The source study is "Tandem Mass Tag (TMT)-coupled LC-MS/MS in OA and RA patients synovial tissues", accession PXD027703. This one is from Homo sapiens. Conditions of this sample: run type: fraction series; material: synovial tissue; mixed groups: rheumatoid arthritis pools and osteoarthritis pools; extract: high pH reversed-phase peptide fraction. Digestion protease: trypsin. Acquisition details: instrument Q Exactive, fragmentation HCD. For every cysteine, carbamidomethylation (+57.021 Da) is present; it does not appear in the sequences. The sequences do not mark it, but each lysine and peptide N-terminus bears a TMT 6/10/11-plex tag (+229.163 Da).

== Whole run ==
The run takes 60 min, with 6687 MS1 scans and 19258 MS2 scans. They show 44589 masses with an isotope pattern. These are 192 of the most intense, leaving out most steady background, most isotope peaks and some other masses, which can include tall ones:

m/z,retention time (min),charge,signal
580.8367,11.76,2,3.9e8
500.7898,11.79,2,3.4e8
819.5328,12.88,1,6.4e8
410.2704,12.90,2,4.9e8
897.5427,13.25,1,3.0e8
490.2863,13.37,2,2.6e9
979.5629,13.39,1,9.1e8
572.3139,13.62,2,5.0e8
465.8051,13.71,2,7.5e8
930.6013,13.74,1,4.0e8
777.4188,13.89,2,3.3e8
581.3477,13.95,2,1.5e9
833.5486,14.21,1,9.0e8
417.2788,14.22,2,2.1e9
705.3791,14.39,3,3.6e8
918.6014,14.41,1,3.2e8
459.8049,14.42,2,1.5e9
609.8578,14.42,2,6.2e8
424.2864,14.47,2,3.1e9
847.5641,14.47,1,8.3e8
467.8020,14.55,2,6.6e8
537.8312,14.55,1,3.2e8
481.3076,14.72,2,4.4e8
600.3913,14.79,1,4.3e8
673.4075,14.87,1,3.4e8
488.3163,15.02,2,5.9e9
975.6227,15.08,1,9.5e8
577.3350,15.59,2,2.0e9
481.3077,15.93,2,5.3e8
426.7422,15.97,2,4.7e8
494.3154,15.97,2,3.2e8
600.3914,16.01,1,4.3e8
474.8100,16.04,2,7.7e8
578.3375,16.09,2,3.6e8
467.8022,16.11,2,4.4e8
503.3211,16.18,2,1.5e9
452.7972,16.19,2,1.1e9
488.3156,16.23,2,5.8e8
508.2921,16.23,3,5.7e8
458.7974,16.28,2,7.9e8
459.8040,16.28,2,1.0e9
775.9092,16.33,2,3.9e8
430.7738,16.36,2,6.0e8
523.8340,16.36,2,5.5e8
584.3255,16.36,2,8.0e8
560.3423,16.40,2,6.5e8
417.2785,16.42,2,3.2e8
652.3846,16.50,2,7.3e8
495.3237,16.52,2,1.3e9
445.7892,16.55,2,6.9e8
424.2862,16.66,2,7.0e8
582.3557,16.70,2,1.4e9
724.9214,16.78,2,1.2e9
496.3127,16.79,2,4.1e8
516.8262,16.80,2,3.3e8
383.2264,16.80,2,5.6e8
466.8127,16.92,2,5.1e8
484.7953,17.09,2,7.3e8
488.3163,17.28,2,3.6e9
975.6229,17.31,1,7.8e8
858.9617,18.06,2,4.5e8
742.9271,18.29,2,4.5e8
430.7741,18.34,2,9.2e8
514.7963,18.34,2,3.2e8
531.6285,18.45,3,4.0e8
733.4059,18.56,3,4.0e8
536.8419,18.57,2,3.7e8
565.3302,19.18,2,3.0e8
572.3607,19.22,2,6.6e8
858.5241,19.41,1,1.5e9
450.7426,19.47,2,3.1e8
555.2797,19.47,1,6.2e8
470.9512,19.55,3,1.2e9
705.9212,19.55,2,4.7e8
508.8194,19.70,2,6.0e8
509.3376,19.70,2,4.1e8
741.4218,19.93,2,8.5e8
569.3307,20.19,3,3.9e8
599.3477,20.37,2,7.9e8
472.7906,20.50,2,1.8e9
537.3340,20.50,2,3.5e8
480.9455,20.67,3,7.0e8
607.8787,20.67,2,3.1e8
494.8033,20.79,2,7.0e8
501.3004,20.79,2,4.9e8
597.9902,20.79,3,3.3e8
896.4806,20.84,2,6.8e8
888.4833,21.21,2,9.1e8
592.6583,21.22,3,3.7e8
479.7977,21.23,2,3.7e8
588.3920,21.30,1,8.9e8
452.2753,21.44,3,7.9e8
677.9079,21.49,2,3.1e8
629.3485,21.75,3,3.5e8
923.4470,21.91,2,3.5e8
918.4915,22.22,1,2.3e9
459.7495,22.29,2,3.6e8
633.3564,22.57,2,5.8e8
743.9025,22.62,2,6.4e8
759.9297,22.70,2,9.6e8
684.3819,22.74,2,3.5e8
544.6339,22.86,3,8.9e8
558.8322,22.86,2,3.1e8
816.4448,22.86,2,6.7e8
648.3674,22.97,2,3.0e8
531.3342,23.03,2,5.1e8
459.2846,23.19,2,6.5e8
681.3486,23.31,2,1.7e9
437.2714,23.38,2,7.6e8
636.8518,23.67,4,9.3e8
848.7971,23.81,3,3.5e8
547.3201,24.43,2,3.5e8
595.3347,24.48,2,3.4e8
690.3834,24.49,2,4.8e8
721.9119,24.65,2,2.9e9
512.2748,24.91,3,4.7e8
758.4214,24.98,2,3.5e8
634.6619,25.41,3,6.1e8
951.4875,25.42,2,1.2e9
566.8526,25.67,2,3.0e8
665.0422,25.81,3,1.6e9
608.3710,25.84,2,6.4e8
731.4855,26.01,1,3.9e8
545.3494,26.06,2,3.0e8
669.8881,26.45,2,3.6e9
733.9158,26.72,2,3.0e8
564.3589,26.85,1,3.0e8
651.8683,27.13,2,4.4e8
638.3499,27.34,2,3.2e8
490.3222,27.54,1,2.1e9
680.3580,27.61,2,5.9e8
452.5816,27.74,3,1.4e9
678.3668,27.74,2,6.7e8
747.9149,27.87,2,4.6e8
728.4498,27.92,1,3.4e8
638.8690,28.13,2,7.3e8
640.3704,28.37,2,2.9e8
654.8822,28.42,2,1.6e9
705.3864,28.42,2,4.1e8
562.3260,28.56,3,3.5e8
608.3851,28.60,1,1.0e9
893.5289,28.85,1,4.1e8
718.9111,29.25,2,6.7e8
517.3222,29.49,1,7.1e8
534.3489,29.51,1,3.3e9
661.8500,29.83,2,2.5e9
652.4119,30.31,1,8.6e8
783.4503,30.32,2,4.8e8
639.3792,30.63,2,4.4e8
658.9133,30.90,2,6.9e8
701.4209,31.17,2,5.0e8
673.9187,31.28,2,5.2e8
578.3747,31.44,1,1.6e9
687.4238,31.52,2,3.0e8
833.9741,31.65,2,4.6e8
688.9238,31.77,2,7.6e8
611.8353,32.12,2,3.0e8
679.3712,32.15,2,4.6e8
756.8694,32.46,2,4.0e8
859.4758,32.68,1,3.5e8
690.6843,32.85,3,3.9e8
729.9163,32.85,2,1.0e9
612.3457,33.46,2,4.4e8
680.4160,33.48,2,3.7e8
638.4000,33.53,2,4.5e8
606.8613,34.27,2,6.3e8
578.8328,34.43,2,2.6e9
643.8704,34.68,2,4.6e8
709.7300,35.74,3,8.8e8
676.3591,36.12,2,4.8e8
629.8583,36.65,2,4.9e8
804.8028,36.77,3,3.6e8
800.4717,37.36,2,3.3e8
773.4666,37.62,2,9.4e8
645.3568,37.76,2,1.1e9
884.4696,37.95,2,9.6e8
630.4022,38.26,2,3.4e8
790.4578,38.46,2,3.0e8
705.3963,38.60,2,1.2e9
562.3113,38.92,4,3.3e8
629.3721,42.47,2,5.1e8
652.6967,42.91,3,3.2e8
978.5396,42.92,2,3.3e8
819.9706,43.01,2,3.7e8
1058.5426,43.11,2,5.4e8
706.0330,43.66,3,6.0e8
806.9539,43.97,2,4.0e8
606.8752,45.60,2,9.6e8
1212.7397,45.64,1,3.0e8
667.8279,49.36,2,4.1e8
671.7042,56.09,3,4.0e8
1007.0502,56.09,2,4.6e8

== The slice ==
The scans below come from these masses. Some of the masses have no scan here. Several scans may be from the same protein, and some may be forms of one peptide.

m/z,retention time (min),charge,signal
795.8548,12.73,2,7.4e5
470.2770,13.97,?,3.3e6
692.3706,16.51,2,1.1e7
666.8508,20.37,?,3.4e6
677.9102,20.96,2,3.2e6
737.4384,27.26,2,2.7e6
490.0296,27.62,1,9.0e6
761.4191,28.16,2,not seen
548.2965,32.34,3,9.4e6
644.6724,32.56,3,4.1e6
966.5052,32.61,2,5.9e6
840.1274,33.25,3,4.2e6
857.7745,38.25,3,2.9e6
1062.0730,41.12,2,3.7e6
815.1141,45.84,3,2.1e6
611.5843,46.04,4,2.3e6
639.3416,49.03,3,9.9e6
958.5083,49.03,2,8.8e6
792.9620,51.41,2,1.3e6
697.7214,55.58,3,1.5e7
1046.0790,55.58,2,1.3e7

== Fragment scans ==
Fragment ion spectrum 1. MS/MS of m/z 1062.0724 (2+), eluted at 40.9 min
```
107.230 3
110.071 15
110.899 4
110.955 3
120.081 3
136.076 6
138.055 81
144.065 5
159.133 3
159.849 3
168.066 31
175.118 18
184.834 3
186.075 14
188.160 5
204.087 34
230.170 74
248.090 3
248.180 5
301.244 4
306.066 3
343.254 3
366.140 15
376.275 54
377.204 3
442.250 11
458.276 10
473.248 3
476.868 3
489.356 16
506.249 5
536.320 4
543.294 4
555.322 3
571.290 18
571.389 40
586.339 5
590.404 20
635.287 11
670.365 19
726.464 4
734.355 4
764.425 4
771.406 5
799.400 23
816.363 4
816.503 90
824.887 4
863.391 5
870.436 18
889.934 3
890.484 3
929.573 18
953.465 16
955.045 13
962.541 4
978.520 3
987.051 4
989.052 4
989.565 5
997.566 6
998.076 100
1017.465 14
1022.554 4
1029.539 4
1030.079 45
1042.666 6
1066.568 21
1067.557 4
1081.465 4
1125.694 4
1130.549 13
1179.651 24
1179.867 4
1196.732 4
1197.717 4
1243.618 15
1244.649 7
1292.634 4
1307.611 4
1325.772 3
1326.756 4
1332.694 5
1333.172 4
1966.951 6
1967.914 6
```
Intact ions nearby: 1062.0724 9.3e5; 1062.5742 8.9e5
Matched peaks: {"y1 +K": 376.28, "y2 +L": 489.36, "y3 +T": 590.40, "y5 +PE": 816.50, "y6 +L": 929.57, "y7 +L": 1042.67, "b1 +M[Oxidation]": 377.20, "b2 +E": 506.25, "b3 +E": 635.29, "b4 +V": 734.36, "b5 +E": 863.39, "b7 +AM[Oxidation]": 1081.47, "y8-CH4SO": 1125.69, "y8-H2O++": 586.34, "y9-CH4SO": 1196.73, "y10-CH4SO": 1325.77, "b2-CH4SO": 442.25, "b3-CH4SO": 571.29, "b5-CH4SO": 799.40, "b6-CH4SO": 870.44, "b7-CH4SO": 1017.47, "b8-CH4SO": 1130.55, "tag ion": 230.17}
Peptide: M[Oxidation]EEVEAM[Oxidation]LLPETLK
Confidence in the match: 99%
Also possible: nothing close

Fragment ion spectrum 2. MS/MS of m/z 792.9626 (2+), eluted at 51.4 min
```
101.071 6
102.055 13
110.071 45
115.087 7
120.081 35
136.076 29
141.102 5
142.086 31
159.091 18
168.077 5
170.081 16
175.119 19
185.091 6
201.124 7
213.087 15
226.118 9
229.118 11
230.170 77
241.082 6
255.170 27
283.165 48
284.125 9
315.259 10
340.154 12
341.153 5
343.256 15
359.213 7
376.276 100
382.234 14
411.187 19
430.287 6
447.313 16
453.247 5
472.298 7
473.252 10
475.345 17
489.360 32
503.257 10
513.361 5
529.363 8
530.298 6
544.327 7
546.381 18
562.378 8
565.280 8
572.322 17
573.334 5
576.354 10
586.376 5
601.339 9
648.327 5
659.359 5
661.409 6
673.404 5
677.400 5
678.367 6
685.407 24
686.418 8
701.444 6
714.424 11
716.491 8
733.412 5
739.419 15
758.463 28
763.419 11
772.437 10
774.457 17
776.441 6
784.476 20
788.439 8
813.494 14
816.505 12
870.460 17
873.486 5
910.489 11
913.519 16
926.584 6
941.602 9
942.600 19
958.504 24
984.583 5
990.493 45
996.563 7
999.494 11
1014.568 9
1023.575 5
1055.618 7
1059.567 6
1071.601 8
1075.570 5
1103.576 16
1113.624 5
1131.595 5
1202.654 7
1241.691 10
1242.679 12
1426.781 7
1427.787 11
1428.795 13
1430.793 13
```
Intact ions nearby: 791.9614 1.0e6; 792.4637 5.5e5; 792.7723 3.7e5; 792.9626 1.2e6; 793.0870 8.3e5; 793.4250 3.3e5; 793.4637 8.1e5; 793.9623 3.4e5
Matched peaks: {"y1 +R": 175.12, "y5": 530.30, "y6 +E": 659.36, "y7 +L": 772.44, "y9 +LV": 984.58, "y10 +E": 1113.62, "y11 +E": 1242.68, "b1 +L": 343.26, "b2 +E": 472.30, "b3 +E": 601.34, "b4 +L": 714.42, "b5 +V": 813.49, "b6 +L": 926.58, "b7 +E": 1055.62, "a1": 315.26, "E immonium": 102.06, "tag ion": 230.17}
Peptide: LEELVLENAGLR
Confidence in the match: 90%
Also possible: nothing close

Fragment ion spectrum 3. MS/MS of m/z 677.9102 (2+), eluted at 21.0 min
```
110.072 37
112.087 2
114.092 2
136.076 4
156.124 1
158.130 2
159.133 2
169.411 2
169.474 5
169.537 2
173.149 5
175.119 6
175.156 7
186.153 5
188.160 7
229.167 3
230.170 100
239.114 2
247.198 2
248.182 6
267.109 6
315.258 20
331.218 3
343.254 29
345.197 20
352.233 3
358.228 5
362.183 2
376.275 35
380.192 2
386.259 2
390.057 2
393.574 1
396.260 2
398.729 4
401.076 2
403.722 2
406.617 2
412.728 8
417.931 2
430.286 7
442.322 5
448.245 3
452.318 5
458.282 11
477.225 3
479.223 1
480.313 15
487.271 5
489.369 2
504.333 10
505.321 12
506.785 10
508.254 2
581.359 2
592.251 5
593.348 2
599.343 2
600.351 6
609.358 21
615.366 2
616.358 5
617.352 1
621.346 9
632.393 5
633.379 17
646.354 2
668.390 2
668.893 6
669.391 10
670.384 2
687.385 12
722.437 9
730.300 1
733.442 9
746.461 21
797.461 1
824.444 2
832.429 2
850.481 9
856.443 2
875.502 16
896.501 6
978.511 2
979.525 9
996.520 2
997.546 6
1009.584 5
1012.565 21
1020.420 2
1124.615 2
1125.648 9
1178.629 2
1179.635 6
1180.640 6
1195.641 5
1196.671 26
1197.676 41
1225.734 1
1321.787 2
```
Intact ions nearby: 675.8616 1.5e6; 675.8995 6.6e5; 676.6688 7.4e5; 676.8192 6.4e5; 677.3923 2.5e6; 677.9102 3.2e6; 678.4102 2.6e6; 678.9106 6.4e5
Matched peaks: {"y1 +K": 376.28, "y2 +E": 505.32, "y3 +Q": 633.38, "y4 +L": 746.46, "y5 +E": 875.50, "y6 +H": 1012.57, "y6++": 506.79, "b1 +L": 343.25, "b2 +H": 480.31, "b3 +E": 609.36, "b4 +L": 722.44, "y3-H2O": 615.37, "y3-NH3": 616.36, "a1": 315.26, "a2": 452.32, "a3": 581.36, "p-NH3++": 669.39, "internal-HEL-H2O": 362.18, "internal-HEL": 380.19, "internal-HELQ": 508.25, "H immonium": 110.07, "tag ion": 230.17}
Peptide: LHELQEK
Confidence in the match: 90%
Also possible: nothing close

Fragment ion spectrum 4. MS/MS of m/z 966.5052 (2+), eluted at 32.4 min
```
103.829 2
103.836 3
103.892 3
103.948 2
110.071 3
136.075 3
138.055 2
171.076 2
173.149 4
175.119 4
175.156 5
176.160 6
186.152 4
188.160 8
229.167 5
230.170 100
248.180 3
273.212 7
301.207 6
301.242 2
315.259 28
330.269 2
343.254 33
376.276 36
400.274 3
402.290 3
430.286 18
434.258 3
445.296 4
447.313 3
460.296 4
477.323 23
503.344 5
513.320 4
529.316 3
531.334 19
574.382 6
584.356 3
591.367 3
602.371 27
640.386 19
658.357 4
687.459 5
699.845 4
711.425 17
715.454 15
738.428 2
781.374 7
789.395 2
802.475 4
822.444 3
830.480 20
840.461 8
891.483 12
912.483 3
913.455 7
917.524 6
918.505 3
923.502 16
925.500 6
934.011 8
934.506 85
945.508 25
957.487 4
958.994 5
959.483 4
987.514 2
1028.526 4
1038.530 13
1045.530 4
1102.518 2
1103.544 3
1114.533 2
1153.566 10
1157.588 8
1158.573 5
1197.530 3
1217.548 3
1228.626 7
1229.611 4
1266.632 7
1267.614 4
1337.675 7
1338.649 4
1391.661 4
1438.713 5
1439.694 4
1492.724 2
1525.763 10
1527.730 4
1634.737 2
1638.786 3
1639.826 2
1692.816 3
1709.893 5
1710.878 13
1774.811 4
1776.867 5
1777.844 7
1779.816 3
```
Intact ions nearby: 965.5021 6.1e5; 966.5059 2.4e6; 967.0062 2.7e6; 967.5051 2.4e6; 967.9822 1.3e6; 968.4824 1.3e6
Matched peaks: {"y1 +K": 376.28, "y2 +T": 477.32, "y3 +Y": 640.39, "y4 +A": 711.43, "y5 +E": 840.46, "y7 +DM[Oxidation]": 1102.52, "y8 +D": 1217.55, "b1 +I": 343.25, "b2 +S": 430.29, "b3 +T": 531.33, "b4 +A": 602.37, "b5 +I": 715.45, "b6 +D": 830.48, "b7 +D": 945.51, "y2-NH3": 460.30, "y6-CH4SO": 923.50, "y7-CH4SO": 1038.53, "y10-CH4SO": 1337.68, "y12-CH4SO": 1525.76, "b3-H2O": 513.32, "b4-H2O": 584.36, "b9-CH4SO": 1157.59, "b10-CH4SO": 1228.63, "a1": 315.26, "a2": 402.29, "a3": 503.34, "a5": 687.46, "p-CH4SO++": 934.51, "Y immonium": 136.08, "tag ion": 230.17}
Peptide: ISTAIDDM[Oxidation]EAYTK
Confidence in the match: 99%
Also possible: nothing close

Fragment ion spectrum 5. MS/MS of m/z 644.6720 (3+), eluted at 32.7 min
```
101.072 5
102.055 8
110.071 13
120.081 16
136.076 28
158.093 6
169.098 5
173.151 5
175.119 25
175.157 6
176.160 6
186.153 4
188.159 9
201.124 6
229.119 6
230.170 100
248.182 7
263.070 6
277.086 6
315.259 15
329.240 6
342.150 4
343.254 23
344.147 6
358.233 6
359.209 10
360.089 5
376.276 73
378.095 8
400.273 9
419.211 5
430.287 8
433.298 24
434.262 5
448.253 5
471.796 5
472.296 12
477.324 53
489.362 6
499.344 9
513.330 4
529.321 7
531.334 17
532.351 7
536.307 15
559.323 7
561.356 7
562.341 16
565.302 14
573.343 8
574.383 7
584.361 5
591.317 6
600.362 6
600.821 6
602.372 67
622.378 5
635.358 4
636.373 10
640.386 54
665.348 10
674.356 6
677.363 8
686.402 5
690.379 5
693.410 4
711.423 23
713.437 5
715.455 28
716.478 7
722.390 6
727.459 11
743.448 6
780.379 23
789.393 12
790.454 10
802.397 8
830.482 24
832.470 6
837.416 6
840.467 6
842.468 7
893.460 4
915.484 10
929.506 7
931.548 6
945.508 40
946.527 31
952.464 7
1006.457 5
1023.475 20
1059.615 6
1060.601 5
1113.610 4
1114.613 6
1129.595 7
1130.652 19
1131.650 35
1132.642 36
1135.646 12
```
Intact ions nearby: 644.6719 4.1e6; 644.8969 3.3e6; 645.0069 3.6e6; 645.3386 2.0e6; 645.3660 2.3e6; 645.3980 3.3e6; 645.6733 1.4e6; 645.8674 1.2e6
The same neutral mass as scan 4, in a different charge state and at about the same time. The peaks in common include that scan's b5, b6, b7, y1, y2, y3, y4 and y5.
Matched peaks: {"y1 +K": 376.28, "y2 +T": 477.32, "y3 +Y": 640.39, "y4 +A": 711.42, "y5 +E": 840.47, "b1 +I": 343.25, "b2 +S": 430.29, "b3 +T": 531.33, "b4 +A": 602.37, "b5 +I": 715.46, "b6 +D": 830.48, "b7 +D": 945.51, "y3-H2O": 622.38, "y4-H2O": 693.41, "b4-H2O": 584.36, "a1": 315.26, "internal-IDD": 344.15, "internal-DDM[Oxidation]": 378.10, "E immonium": 102.06, "Y immonium": 136.08, "tag ion": 230.17}
Peptide: ISTAIDDM[Oxidation]EAYTK
Confidence in the match: 99%
Also possible: nothing close

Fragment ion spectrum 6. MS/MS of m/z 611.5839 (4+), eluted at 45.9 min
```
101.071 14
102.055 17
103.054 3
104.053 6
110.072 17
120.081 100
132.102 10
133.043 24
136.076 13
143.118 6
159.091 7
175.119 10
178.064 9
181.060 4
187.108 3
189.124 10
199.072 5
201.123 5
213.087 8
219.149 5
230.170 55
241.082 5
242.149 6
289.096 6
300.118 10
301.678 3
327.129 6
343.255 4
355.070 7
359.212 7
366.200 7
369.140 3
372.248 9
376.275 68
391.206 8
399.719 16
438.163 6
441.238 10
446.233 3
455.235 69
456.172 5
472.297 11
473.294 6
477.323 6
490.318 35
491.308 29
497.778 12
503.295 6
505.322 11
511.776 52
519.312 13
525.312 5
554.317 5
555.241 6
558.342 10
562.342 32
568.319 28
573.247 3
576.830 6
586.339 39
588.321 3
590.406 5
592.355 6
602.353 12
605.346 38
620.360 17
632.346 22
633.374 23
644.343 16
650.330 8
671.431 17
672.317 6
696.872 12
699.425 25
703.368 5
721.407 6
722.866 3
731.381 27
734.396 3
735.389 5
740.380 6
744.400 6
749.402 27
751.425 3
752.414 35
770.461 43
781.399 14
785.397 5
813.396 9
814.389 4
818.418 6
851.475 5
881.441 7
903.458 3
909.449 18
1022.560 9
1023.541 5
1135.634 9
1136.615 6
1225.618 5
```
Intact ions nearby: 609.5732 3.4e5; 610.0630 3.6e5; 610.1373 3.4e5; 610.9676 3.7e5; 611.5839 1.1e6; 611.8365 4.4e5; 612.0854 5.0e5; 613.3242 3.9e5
Matched peaks: {"y1 +K": 376.28, "y2 +N": 490.32, "y3 +D": 605.35, "y4 +F": 752.41, "y5 +V": 851.48, "b1 +L": 343.26, "b2 +E": 472.30, "b4 +GD": 644.34, "b5 +H": 781.40, "b5++": 391.21, "b6++ +Q": 455.24, "b7++ +L": 511.78, "b8 +L": 1135.63, "b8++": 568.32, "b9++ +Q": 632.35, "b10++ +E": 696.87, "b11++ +S": 740.38, "y2-NH3": 473.29, "y3-NH3": 588.32, "y4-H2O": 734.40, "y4-NH3": 735.39, "b6-H2O++": 446.23, "b11-H2O++": 731.38, "internal-SL": 201.12, "internal-QL": 242.15, "Q immonium": 101.07, "E immonium": 102.06, "H immonium": 110.07, "F immonium": 120.08, "tag ion": 230.17}
Peptide: LEGDHQLLQESLVFDNK
Confidence in the match: 99%
Also possible: nothing close

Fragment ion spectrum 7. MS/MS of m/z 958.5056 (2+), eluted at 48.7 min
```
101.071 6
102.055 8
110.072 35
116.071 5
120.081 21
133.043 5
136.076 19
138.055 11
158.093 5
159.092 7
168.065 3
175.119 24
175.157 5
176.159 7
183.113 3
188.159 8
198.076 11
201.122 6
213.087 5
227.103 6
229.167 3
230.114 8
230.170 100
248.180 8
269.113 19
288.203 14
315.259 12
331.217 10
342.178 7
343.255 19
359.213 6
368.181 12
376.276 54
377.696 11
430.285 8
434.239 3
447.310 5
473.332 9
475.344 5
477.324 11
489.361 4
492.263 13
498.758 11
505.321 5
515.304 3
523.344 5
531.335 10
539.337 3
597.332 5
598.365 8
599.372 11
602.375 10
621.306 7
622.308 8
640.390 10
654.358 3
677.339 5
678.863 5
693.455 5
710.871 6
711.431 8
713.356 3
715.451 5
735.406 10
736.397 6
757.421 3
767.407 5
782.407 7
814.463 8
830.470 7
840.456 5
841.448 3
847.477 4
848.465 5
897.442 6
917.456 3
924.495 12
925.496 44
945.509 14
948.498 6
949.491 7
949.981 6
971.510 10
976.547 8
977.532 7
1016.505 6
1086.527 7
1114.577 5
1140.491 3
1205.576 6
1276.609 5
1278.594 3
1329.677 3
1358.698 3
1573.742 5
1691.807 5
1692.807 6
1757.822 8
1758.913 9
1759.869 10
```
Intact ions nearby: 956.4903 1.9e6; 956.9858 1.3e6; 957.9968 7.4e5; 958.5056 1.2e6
Compared with scan 5, the neutral mass is about 16.00 Da lighter. Shared peaks include scan 5's b5, b6, b7, y1, y2, y3, y4 and y5.
Matched peaks: {"y1 +K": 376.28, "y2 +T": 477.32, "y3 +Y": 640.39, "y4 +A": 711.43, "y5 +E": 840.46, "y6 +M": 971.51, "y7 +D": 1086.53, "y12": 1573.74, "b1 +I": 343.26, "b2 +S": 430.29, "b3 +T": 531.34, "b4 +A": 602.38, "b5 +I": 715.45, "b6 +D": 830.47, "b7 +D": 945.51, "b9 +ME": 1205.58, "b10 +A": 1276.61, "a1": 315.26, "p-H2O++": 949.49, "p-NH3++": 949.98, "E immonium": 102.06, "Y immonium": 136.08, "tag ion": 230.17}
Peptide: ISTAIDDMEAYTK
Confidence in the match: 99%
Also possible: nothing close

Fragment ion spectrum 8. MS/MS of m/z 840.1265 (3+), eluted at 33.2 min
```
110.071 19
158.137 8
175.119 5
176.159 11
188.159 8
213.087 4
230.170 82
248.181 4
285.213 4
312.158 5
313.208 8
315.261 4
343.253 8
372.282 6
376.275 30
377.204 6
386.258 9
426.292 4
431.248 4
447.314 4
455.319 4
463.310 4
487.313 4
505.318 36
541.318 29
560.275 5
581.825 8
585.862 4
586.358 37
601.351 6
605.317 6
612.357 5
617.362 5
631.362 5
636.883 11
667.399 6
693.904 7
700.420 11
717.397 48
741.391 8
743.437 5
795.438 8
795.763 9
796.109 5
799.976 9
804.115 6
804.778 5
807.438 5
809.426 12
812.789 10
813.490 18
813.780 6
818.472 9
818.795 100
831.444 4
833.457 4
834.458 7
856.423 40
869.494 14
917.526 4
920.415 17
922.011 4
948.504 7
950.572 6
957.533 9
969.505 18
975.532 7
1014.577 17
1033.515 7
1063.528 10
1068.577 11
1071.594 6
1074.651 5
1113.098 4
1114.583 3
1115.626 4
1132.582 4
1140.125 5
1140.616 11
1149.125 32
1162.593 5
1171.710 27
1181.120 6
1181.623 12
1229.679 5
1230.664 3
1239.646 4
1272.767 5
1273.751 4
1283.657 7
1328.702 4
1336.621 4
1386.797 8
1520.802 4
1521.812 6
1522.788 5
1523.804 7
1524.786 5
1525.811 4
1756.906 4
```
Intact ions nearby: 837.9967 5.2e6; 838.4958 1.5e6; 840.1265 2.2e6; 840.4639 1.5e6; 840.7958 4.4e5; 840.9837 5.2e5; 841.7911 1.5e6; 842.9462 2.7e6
Matched peaks: {"y1 +K": 376.28, "y2 +E": 505.32, "y4 +PD": 717.40, "y5 +K": 1074.65, "y6 +P": 1171.71, "y6++": 586.36, "y7 +T": 1272.77, "y7++": 636.88, "y8 +N": 1386.80, "y8++": 693.90, "y9++ +V": 743.44, "y10++ +I": 799.98, "y12++ +ED": 922.01, "y13++ +A": 957.53, "y15++ +LD": 1071.59, "b1 +M[Oxidation]": 377.20, "b3 +LD": 605.32, "b6 +AED": 920.42, "b7 +I": 1033.52, "b8 +V": 1132.58, "y2-H2O": 487.31, "b2-CH4SO": 426.29, "b3-CH4SO": 541.32, "b4-CH4SO": 612.36, "b6-CH4SO": 856.42, "b7-CH4SO": 969.51, "b8-CH4SO": 1068.58, "b15-NH3++": 1063.53, "p-CH4SO+++": 818.80, "p-NH3+++": 834.46, "internal-PKPD": 667.40, "tag ion": 230.17}
Peptide: M[Oxidation]LDAEDIVNTPKPDEK
Confidence in the match: 99%
Also possible: nothing close

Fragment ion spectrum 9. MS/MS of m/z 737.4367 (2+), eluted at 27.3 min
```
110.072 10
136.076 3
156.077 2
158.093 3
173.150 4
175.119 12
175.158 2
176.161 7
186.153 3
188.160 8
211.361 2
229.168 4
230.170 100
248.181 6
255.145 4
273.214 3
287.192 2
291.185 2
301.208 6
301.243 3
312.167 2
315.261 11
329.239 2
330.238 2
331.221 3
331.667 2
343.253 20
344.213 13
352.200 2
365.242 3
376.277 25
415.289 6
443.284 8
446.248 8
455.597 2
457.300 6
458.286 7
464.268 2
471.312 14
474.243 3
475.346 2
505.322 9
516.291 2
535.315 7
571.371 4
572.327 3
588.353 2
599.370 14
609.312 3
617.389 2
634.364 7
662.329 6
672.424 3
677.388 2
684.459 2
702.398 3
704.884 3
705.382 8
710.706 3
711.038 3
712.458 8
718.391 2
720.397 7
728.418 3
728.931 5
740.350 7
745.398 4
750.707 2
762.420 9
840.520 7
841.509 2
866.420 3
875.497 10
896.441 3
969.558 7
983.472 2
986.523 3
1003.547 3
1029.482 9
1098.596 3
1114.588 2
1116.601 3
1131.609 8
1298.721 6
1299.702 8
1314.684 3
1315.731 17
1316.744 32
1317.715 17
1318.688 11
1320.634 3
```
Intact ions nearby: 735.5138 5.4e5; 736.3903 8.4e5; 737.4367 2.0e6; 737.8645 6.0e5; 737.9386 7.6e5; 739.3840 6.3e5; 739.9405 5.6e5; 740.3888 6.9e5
Matched peaks: {"y1 +K": 376.28, "y2 +E": 505.32, "y3 +E": 634.36, "y4 +Q": 762.42, "y5 +L": 875.50, "y6 +Q": 1003.55, "y7 +Q": 1131.61, "b1 +L": 343.25, "b2 +Q": 471.31, "b3 +Q": 599.37, "b4 +L": 712.46, "b5 +Q": 840.52, "b6 +E": 969.56, "b7 +E": 1098.60, "y4-NH3": 745.40, "y6-NH3": 986.52, "y7-NH3": 1114.59, "a1": 315.26, "a3": 571.37, "a4": 684.46, "p-NH3++": 728.93, "tag ion": 230.17}
Peptide: LQQLQEEK
Confidence in the match: 99%
Also possible: nothing close
Probably co-isolated: TDYMVGSYGPR/2 at m/z 737.86, with y1 175.12, b2 446.25, b3 609.31, b4 740.35, y8 866.42, b6 896.44, b7 983.47, y9 1029.48

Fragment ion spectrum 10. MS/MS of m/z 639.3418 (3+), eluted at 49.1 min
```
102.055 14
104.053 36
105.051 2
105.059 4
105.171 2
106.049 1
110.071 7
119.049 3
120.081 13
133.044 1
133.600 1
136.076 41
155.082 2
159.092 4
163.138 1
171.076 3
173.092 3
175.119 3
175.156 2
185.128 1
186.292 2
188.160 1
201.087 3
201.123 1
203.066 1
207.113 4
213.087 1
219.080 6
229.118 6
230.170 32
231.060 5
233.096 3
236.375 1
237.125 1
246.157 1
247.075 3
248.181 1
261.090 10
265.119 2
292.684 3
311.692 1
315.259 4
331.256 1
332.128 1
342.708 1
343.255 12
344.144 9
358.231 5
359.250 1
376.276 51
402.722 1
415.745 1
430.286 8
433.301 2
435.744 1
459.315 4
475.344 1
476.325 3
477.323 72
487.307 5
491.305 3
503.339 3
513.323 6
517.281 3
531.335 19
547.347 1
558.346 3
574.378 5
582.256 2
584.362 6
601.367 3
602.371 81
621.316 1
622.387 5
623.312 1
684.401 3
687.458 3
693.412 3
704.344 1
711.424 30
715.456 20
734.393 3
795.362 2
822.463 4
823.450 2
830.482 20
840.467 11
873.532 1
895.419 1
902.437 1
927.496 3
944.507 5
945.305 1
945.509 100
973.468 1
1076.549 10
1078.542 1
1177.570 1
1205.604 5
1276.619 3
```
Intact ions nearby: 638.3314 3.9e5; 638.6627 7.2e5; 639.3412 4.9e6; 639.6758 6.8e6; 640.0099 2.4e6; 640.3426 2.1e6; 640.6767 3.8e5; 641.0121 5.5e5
The same neutral mass as scan 7, at another charge and at about the same time. The peaks in common include that scan's b5, b6, b7, b10, y1, y2, y4 and y5.
Matched peaks: {"y1 +K": 376.28, "y2 +T": 477.32, "y4 +AY": 711.42, "y5 +E": 840.47, "b1 +I": 343.26, "b2 +S": 430.29, "b3 +T": 531.34, "b4 +A": 602.37, "b5 +I": 715.46, "b6 +D": 830.48, "b7 +D": 945.51, "b8 +M": 1076.55, "b10 +EA": 1276.62, "y1-NH3": 359.25, "y2-H2O": 459.32, "y3-H2O++": 311.69, "y4-H2O": 693.41, "y5-H2O": 822.46, "b3-H2O": 513.32, "b4-H2O": 584.36, "b7-H2O": 927.50, "a1": 315.26, "a3": 503.34, "a4": 574.38, "a5": 687.46, "internal-TA-H2O": 155.08, "internal-TA": 173.09, "internal-AI": 185.13, "internal-EA": 201.09, "internal-ID-CO": 201.12, "internal-DD-CO": 203.07, "internal-DM-CO": 219.08, "internal-ID": 229.12, "internal-DD": 231.06, "internal-ME-CO": 233.10, "internal-YT-CO": 237.13, "internal-DM": 247.08, "internal-ME": 261.09, "internal-YT": 265.12, "internal-MEA": 332.13, "internal-IDD": 344.14, "E immonium": 102.06, "M immonium": 104.05, "Y immonium": 136.08, "tag ion": 230.17}
Peptide: ISTAIDDMEAYTK
Confidence in the match: 99%
Also possible: nothing close

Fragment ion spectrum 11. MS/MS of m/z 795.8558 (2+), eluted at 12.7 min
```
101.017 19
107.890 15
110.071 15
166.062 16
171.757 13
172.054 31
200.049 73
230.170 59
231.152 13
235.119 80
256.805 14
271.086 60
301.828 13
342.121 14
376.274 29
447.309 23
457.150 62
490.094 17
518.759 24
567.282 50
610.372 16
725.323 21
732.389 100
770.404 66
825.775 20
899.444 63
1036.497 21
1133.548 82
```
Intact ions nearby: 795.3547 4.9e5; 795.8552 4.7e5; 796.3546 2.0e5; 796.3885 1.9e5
Matched peaks: no ion series assigned
Peptide: no peptide assigned

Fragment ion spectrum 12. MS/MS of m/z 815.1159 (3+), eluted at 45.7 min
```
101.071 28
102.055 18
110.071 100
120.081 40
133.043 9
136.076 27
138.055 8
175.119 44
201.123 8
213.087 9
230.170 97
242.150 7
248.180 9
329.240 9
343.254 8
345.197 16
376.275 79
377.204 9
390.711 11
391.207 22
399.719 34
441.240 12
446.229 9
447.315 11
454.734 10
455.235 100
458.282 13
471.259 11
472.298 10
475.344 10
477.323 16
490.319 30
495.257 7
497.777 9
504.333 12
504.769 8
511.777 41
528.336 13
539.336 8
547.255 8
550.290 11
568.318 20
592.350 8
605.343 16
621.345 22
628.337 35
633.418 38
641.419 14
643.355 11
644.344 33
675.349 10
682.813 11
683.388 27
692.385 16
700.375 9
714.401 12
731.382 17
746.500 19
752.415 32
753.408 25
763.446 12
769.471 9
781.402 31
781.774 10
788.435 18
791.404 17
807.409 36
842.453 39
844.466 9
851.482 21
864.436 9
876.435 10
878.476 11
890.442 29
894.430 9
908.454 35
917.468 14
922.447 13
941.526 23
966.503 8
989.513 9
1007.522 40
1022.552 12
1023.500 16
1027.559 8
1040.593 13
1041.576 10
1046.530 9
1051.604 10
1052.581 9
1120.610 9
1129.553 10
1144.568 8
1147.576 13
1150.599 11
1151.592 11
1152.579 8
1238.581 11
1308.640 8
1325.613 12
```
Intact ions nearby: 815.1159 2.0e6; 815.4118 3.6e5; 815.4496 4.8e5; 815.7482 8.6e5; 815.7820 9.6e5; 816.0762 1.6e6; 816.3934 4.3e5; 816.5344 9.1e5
Same neutral mass as scan 6, at another charge and at about the same time. Recurring here: scan 6's b6++, b7++, b8++, y1, y2, y3, y4 and y5.
Matched peaks: {"y1 +K": 376.28, "y2 +N": 490.32, "y3 +D": 605.34, "y4 +F": 752.42, "y5 +V": 851.48, "y7 +SL": 1051.60, "b1 +L": 343.25, "b2 +E": 472.30, "b4 +GD": 644.34, "b5 +H": 781.40, "b5++": 391.21, "b6++ +Q": 455.24, "b7 +L": 1022.55, "b7++": 511.78, "b8++ +L": 568.32, "b6-H2O++": 446.23, "b11-H2O++": 731.38, "a5": 753.41, "Q immonium": 101.07, "E immonium": 102.06, "H immonium": 110.07, "F immonium": 120.08, "tag ion": 230.17}
Peptide: LEGDHQLLQESLVFDNK
Confidence in the match: 99%
Also possible: nothing close

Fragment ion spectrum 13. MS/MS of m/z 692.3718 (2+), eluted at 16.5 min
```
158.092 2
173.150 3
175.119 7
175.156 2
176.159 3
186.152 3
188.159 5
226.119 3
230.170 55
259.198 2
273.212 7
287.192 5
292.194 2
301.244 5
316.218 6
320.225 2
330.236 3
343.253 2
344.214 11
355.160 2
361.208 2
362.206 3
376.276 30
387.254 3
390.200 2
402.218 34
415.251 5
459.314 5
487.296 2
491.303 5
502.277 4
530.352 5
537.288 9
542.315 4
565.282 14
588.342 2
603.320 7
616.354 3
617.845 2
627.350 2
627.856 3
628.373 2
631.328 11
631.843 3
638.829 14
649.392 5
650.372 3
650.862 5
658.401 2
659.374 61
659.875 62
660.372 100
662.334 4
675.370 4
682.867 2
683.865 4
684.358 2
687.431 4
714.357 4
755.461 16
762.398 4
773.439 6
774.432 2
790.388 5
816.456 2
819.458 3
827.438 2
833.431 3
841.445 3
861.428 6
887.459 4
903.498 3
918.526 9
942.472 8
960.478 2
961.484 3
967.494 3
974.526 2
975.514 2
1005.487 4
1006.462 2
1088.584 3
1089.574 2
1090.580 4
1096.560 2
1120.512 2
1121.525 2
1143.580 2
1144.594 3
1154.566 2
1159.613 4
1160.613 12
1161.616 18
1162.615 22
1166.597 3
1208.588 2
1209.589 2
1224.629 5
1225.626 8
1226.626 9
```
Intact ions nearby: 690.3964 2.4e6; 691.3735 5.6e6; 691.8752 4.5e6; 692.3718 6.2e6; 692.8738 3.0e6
Matched peaks: {"y1 +K": 376.28, "y5": 819.46, "b1 +G": 287.19, "b2 +D": 402.22, "b3 +Y": 565.28, "b4 +P": 662.33, "b5 +Q": 790.39, "b6 +A": 861.43, "y2-CH4SO": 459.31, "y3-CH4SO": 530.35, "y5-CH4SO": 755.46, "y6-CH4SO": 918.53, "a1": 259.20, "a3": 537.29, "a5": 762.40, "a6": 833.43, "p-CH4SO++": 660.37, "tag ion": 230.17}
Peptide: GDYPQAM[Oxidation]K
Confidence in the match: 99%
Also possible: nothing close

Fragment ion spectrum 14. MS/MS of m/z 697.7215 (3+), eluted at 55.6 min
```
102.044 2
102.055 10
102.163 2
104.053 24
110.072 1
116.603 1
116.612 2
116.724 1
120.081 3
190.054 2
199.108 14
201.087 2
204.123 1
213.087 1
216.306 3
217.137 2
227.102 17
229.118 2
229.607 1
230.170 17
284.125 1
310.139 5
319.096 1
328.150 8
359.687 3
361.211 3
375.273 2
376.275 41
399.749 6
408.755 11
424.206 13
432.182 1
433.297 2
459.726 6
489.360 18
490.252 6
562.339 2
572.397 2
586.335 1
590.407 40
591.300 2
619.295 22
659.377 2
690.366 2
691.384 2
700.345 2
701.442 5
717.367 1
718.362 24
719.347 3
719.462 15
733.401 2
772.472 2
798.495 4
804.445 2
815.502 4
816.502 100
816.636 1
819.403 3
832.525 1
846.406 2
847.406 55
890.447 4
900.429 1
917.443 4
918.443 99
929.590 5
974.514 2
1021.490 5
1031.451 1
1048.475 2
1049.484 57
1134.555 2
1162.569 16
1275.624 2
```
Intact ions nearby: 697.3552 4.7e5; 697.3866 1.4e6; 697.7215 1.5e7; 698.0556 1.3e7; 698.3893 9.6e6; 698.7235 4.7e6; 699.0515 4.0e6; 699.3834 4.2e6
Relative to scan 1, this peptide measures about 31.99 Da lighter. The peaks in common include that scan's y1, y2, y3, y5 and y6. Moved by the same mass: that scan's b7 to 1049.48.
Matched peaks: {"y1 +K": 376.28, "y2 +L": 489.36, "y3 +T": 590.41, "y5 +PE": 816.50, "y5++": 408.76, "y6 +L": 929.59, "b1 +M": 361.21, "b2 +E": 490.25, "b3 +E": 619.30, "b4 +V": 718.36, "b5 +E": 847.41, "b6 +A": 918.44, "b7 +M": 1049.48, "b8 +L": 1162.57, "y3-H2O": 572.40, "y4-H2O": 701.44, "y5-H2O": 798.50, "y5-H2O++": 399.75, "b6-H2O": 900.43, "a3": 591.30, "a4": 690.37, "a6": 890.45, "a7": 1021.49, "internal-PE-CO": 199.11, "internal-EA": 201.09, "internal-PE": 227.10, "internal-EV": 229.12, "internal-PET-H2O": 310.14, "internal-PET": 328.15, "E immonium": 102.06, "M immonium": 104.05, "tag ion": 230.17}
Peptide: MEEVEAMLLPETLK
Confidence in the match: 99%
Also possible: nothing close

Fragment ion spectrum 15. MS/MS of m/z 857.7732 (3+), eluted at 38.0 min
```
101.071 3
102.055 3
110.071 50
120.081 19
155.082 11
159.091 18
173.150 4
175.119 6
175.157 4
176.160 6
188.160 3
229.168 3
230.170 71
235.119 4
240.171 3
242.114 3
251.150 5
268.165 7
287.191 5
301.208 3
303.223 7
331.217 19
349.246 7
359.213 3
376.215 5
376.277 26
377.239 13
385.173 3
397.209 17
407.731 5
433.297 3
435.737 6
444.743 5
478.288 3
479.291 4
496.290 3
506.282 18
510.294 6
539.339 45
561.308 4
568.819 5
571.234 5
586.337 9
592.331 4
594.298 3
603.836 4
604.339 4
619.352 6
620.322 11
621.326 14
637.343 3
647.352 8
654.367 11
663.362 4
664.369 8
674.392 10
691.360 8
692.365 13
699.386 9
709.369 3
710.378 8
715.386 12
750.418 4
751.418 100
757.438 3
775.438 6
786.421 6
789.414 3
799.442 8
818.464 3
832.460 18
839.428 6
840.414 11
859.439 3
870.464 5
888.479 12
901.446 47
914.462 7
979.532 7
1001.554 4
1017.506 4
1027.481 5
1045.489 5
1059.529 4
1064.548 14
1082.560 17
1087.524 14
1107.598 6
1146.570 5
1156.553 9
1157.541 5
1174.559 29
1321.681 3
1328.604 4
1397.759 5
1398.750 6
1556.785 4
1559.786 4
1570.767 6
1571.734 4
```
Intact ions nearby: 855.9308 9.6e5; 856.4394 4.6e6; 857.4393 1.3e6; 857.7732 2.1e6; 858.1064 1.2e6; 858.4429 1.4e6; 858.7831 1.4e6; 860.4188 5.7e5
Matched peaks: {"y1 +K": 376.28, "y2 +Y": 539.34, "y3 +D": 654.37, "y4 +P": 751.42, "y4++": 376.22, "y5 +H": 888.48, "y5++": 444.74, "y6 +L": 1001.55, "y10": 1397.76, "y10++": 699.39, "b1 +T": 331.22, "b4 +PSA": 586.34, "b5 +E": 715.39, "b6 +A": 786.42, "b7 +D": 901.45, "b8 +W": 1087.52, "b9 +S": 1174.56, "b13": 1570.77, "y3-NH3": 637.34, "y5-H2O": 870.46, "y5-H2O++": 435.74, "b9-H2O": 1156.55, "a1": 303.22, "a8": 1059.53, "a9": 1146.57, "internal-PG": 155.08, "internal-HP": 235.12, "internal-SPG": 242.11, "internal-LH": 251.15, "internal-PGL": 268.17, "internal-PSAE": 385.17, "internal-PGLE": 397.21, "internal-PGLEL": 510.29, "internal-PSAEAD": 571.23, "internal-PGLELH": 647.35, "E immonium": 102.06, "H immonium": 110.07, "W immonium": 159.09, "tag ion": 230.17}
Peptide: TPSAEADWSPGLELHPDYK
Confidence in the match: 99%
Also possible: nothing close

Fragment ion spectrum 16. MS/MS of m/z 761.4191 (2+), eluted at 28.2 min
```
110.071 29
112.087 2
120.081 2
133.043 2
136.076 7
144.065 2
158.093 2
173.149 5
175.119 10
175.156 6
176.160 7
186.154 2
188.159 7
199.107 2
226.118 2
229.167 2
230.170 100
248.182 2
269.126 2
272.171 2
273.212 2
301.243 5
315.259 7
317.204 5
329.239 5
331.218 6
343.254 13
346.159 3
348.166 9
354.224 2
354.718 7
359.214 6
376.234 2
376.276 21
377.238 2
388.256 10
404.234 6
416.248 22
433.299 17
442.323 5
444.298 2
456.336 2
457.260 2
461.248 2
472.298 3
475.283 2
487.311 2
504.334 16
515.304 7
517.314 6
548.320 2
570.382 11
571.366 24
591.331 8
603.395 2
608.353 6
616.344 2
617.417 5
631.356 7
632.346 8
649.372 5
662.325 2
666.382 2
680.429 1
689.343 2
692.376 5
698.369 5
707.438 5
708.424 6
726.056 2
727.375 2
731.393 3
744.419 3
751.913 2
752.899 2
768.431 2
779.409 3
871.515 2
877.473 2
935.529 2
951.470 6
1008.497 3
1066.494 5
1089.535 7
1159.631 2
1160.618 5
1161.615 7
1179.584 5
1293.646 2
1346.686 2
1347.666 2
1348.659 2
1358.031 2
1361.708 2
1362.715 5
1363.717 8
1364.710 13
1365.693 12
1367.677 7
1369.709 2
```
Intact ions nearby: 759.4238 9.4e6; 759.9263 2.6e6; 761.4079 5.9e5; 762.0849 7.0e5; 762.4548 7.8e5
Matched peaks: {"y1 +K": 376.28, "y2 +G": 433.30, "y3 +D": 548.32, "y5 +GS": 692.38, "y7 +CV": 951.47, "y8 +D": 1066.49, "y9 +I": 1179.58, "b1 +I": 343.25, "b2 +I": 456.34, "b3 +D": 571.37, "b4 +C": 731.39, "b8": 1089.54, "a1": 315.26, "p-NH3++": 752.90, "C(cam) immonium": 133.04, "tag ion": 230.17}
Peptide: IIDCVGSDGK
Confidence in the match: 99%
Also possible: nothing close

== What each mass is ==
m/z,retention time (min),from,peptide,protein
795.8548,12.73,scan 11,no label,-
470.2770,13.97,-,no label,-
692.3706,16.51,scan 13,GDYPQAM[Oxidation]K,STIP1
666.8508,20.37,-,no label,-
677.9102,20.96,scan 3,LHELQEK,-
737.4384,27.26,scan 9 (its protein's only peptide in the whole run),LQQLQEEK,DEF6 (rests on one peptide)
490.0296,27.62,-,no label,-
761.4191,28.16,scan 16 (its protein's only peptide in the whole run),IIDCVGSDGK,ATM (rests on one peptide)
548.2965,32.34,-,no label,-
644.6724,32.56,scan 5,ISTAIDDM[Oxidation]EAYTK,SAMHD1
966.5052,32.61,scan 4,ISTAIDDM[Oxidation]EAYTK,SAMHD1
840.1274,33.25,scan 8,M[Oxidation]LDAEDIVNTPKPDEK,ACTN3
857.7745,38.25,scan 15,TPSAEADWSPGLELHPDYK,SAMHD1
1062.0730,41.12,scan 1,M[Oxidation]EEVEAM[Oxidation]LLPETLK,SERPINA3
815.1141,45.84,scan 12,LEGDHQLLQESLVFDNK,ACTN3
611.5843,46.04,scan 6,LEGDHQLLQESLVFDNK,ACTN3
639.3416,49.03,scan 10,ISTAIDDMEAYTK,SAMHD1
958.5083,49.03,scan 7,ISTAIDDMEAYTK,SAMHD1
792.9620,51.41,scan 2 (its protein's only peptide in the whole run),LEELVLENAGLR,CARMIL1 (rests on one peptide)
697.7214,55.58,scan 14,MEEVEAMLLPETLK,SERPINA3
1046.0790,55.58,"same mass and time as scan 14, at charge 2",MEEVEAMLLPETLK,SERPINA3

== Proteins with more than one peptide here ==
- Scans 4, 5, 7, 10 and 15: 2 peptides of Deoxynucleoside triphosphate triphosphohydrolase SAMHD1 (SAMHD1, Q9Y3Z3). These scans cover residues 25-43 and 409-421 of its 626 residues.
- Scans 6, 8 and 12: 2 peptides of Alpha-actinin-3 (ACTN3, Q08043). These scans cover residues 235-250 and 702-718 of its 901 residues.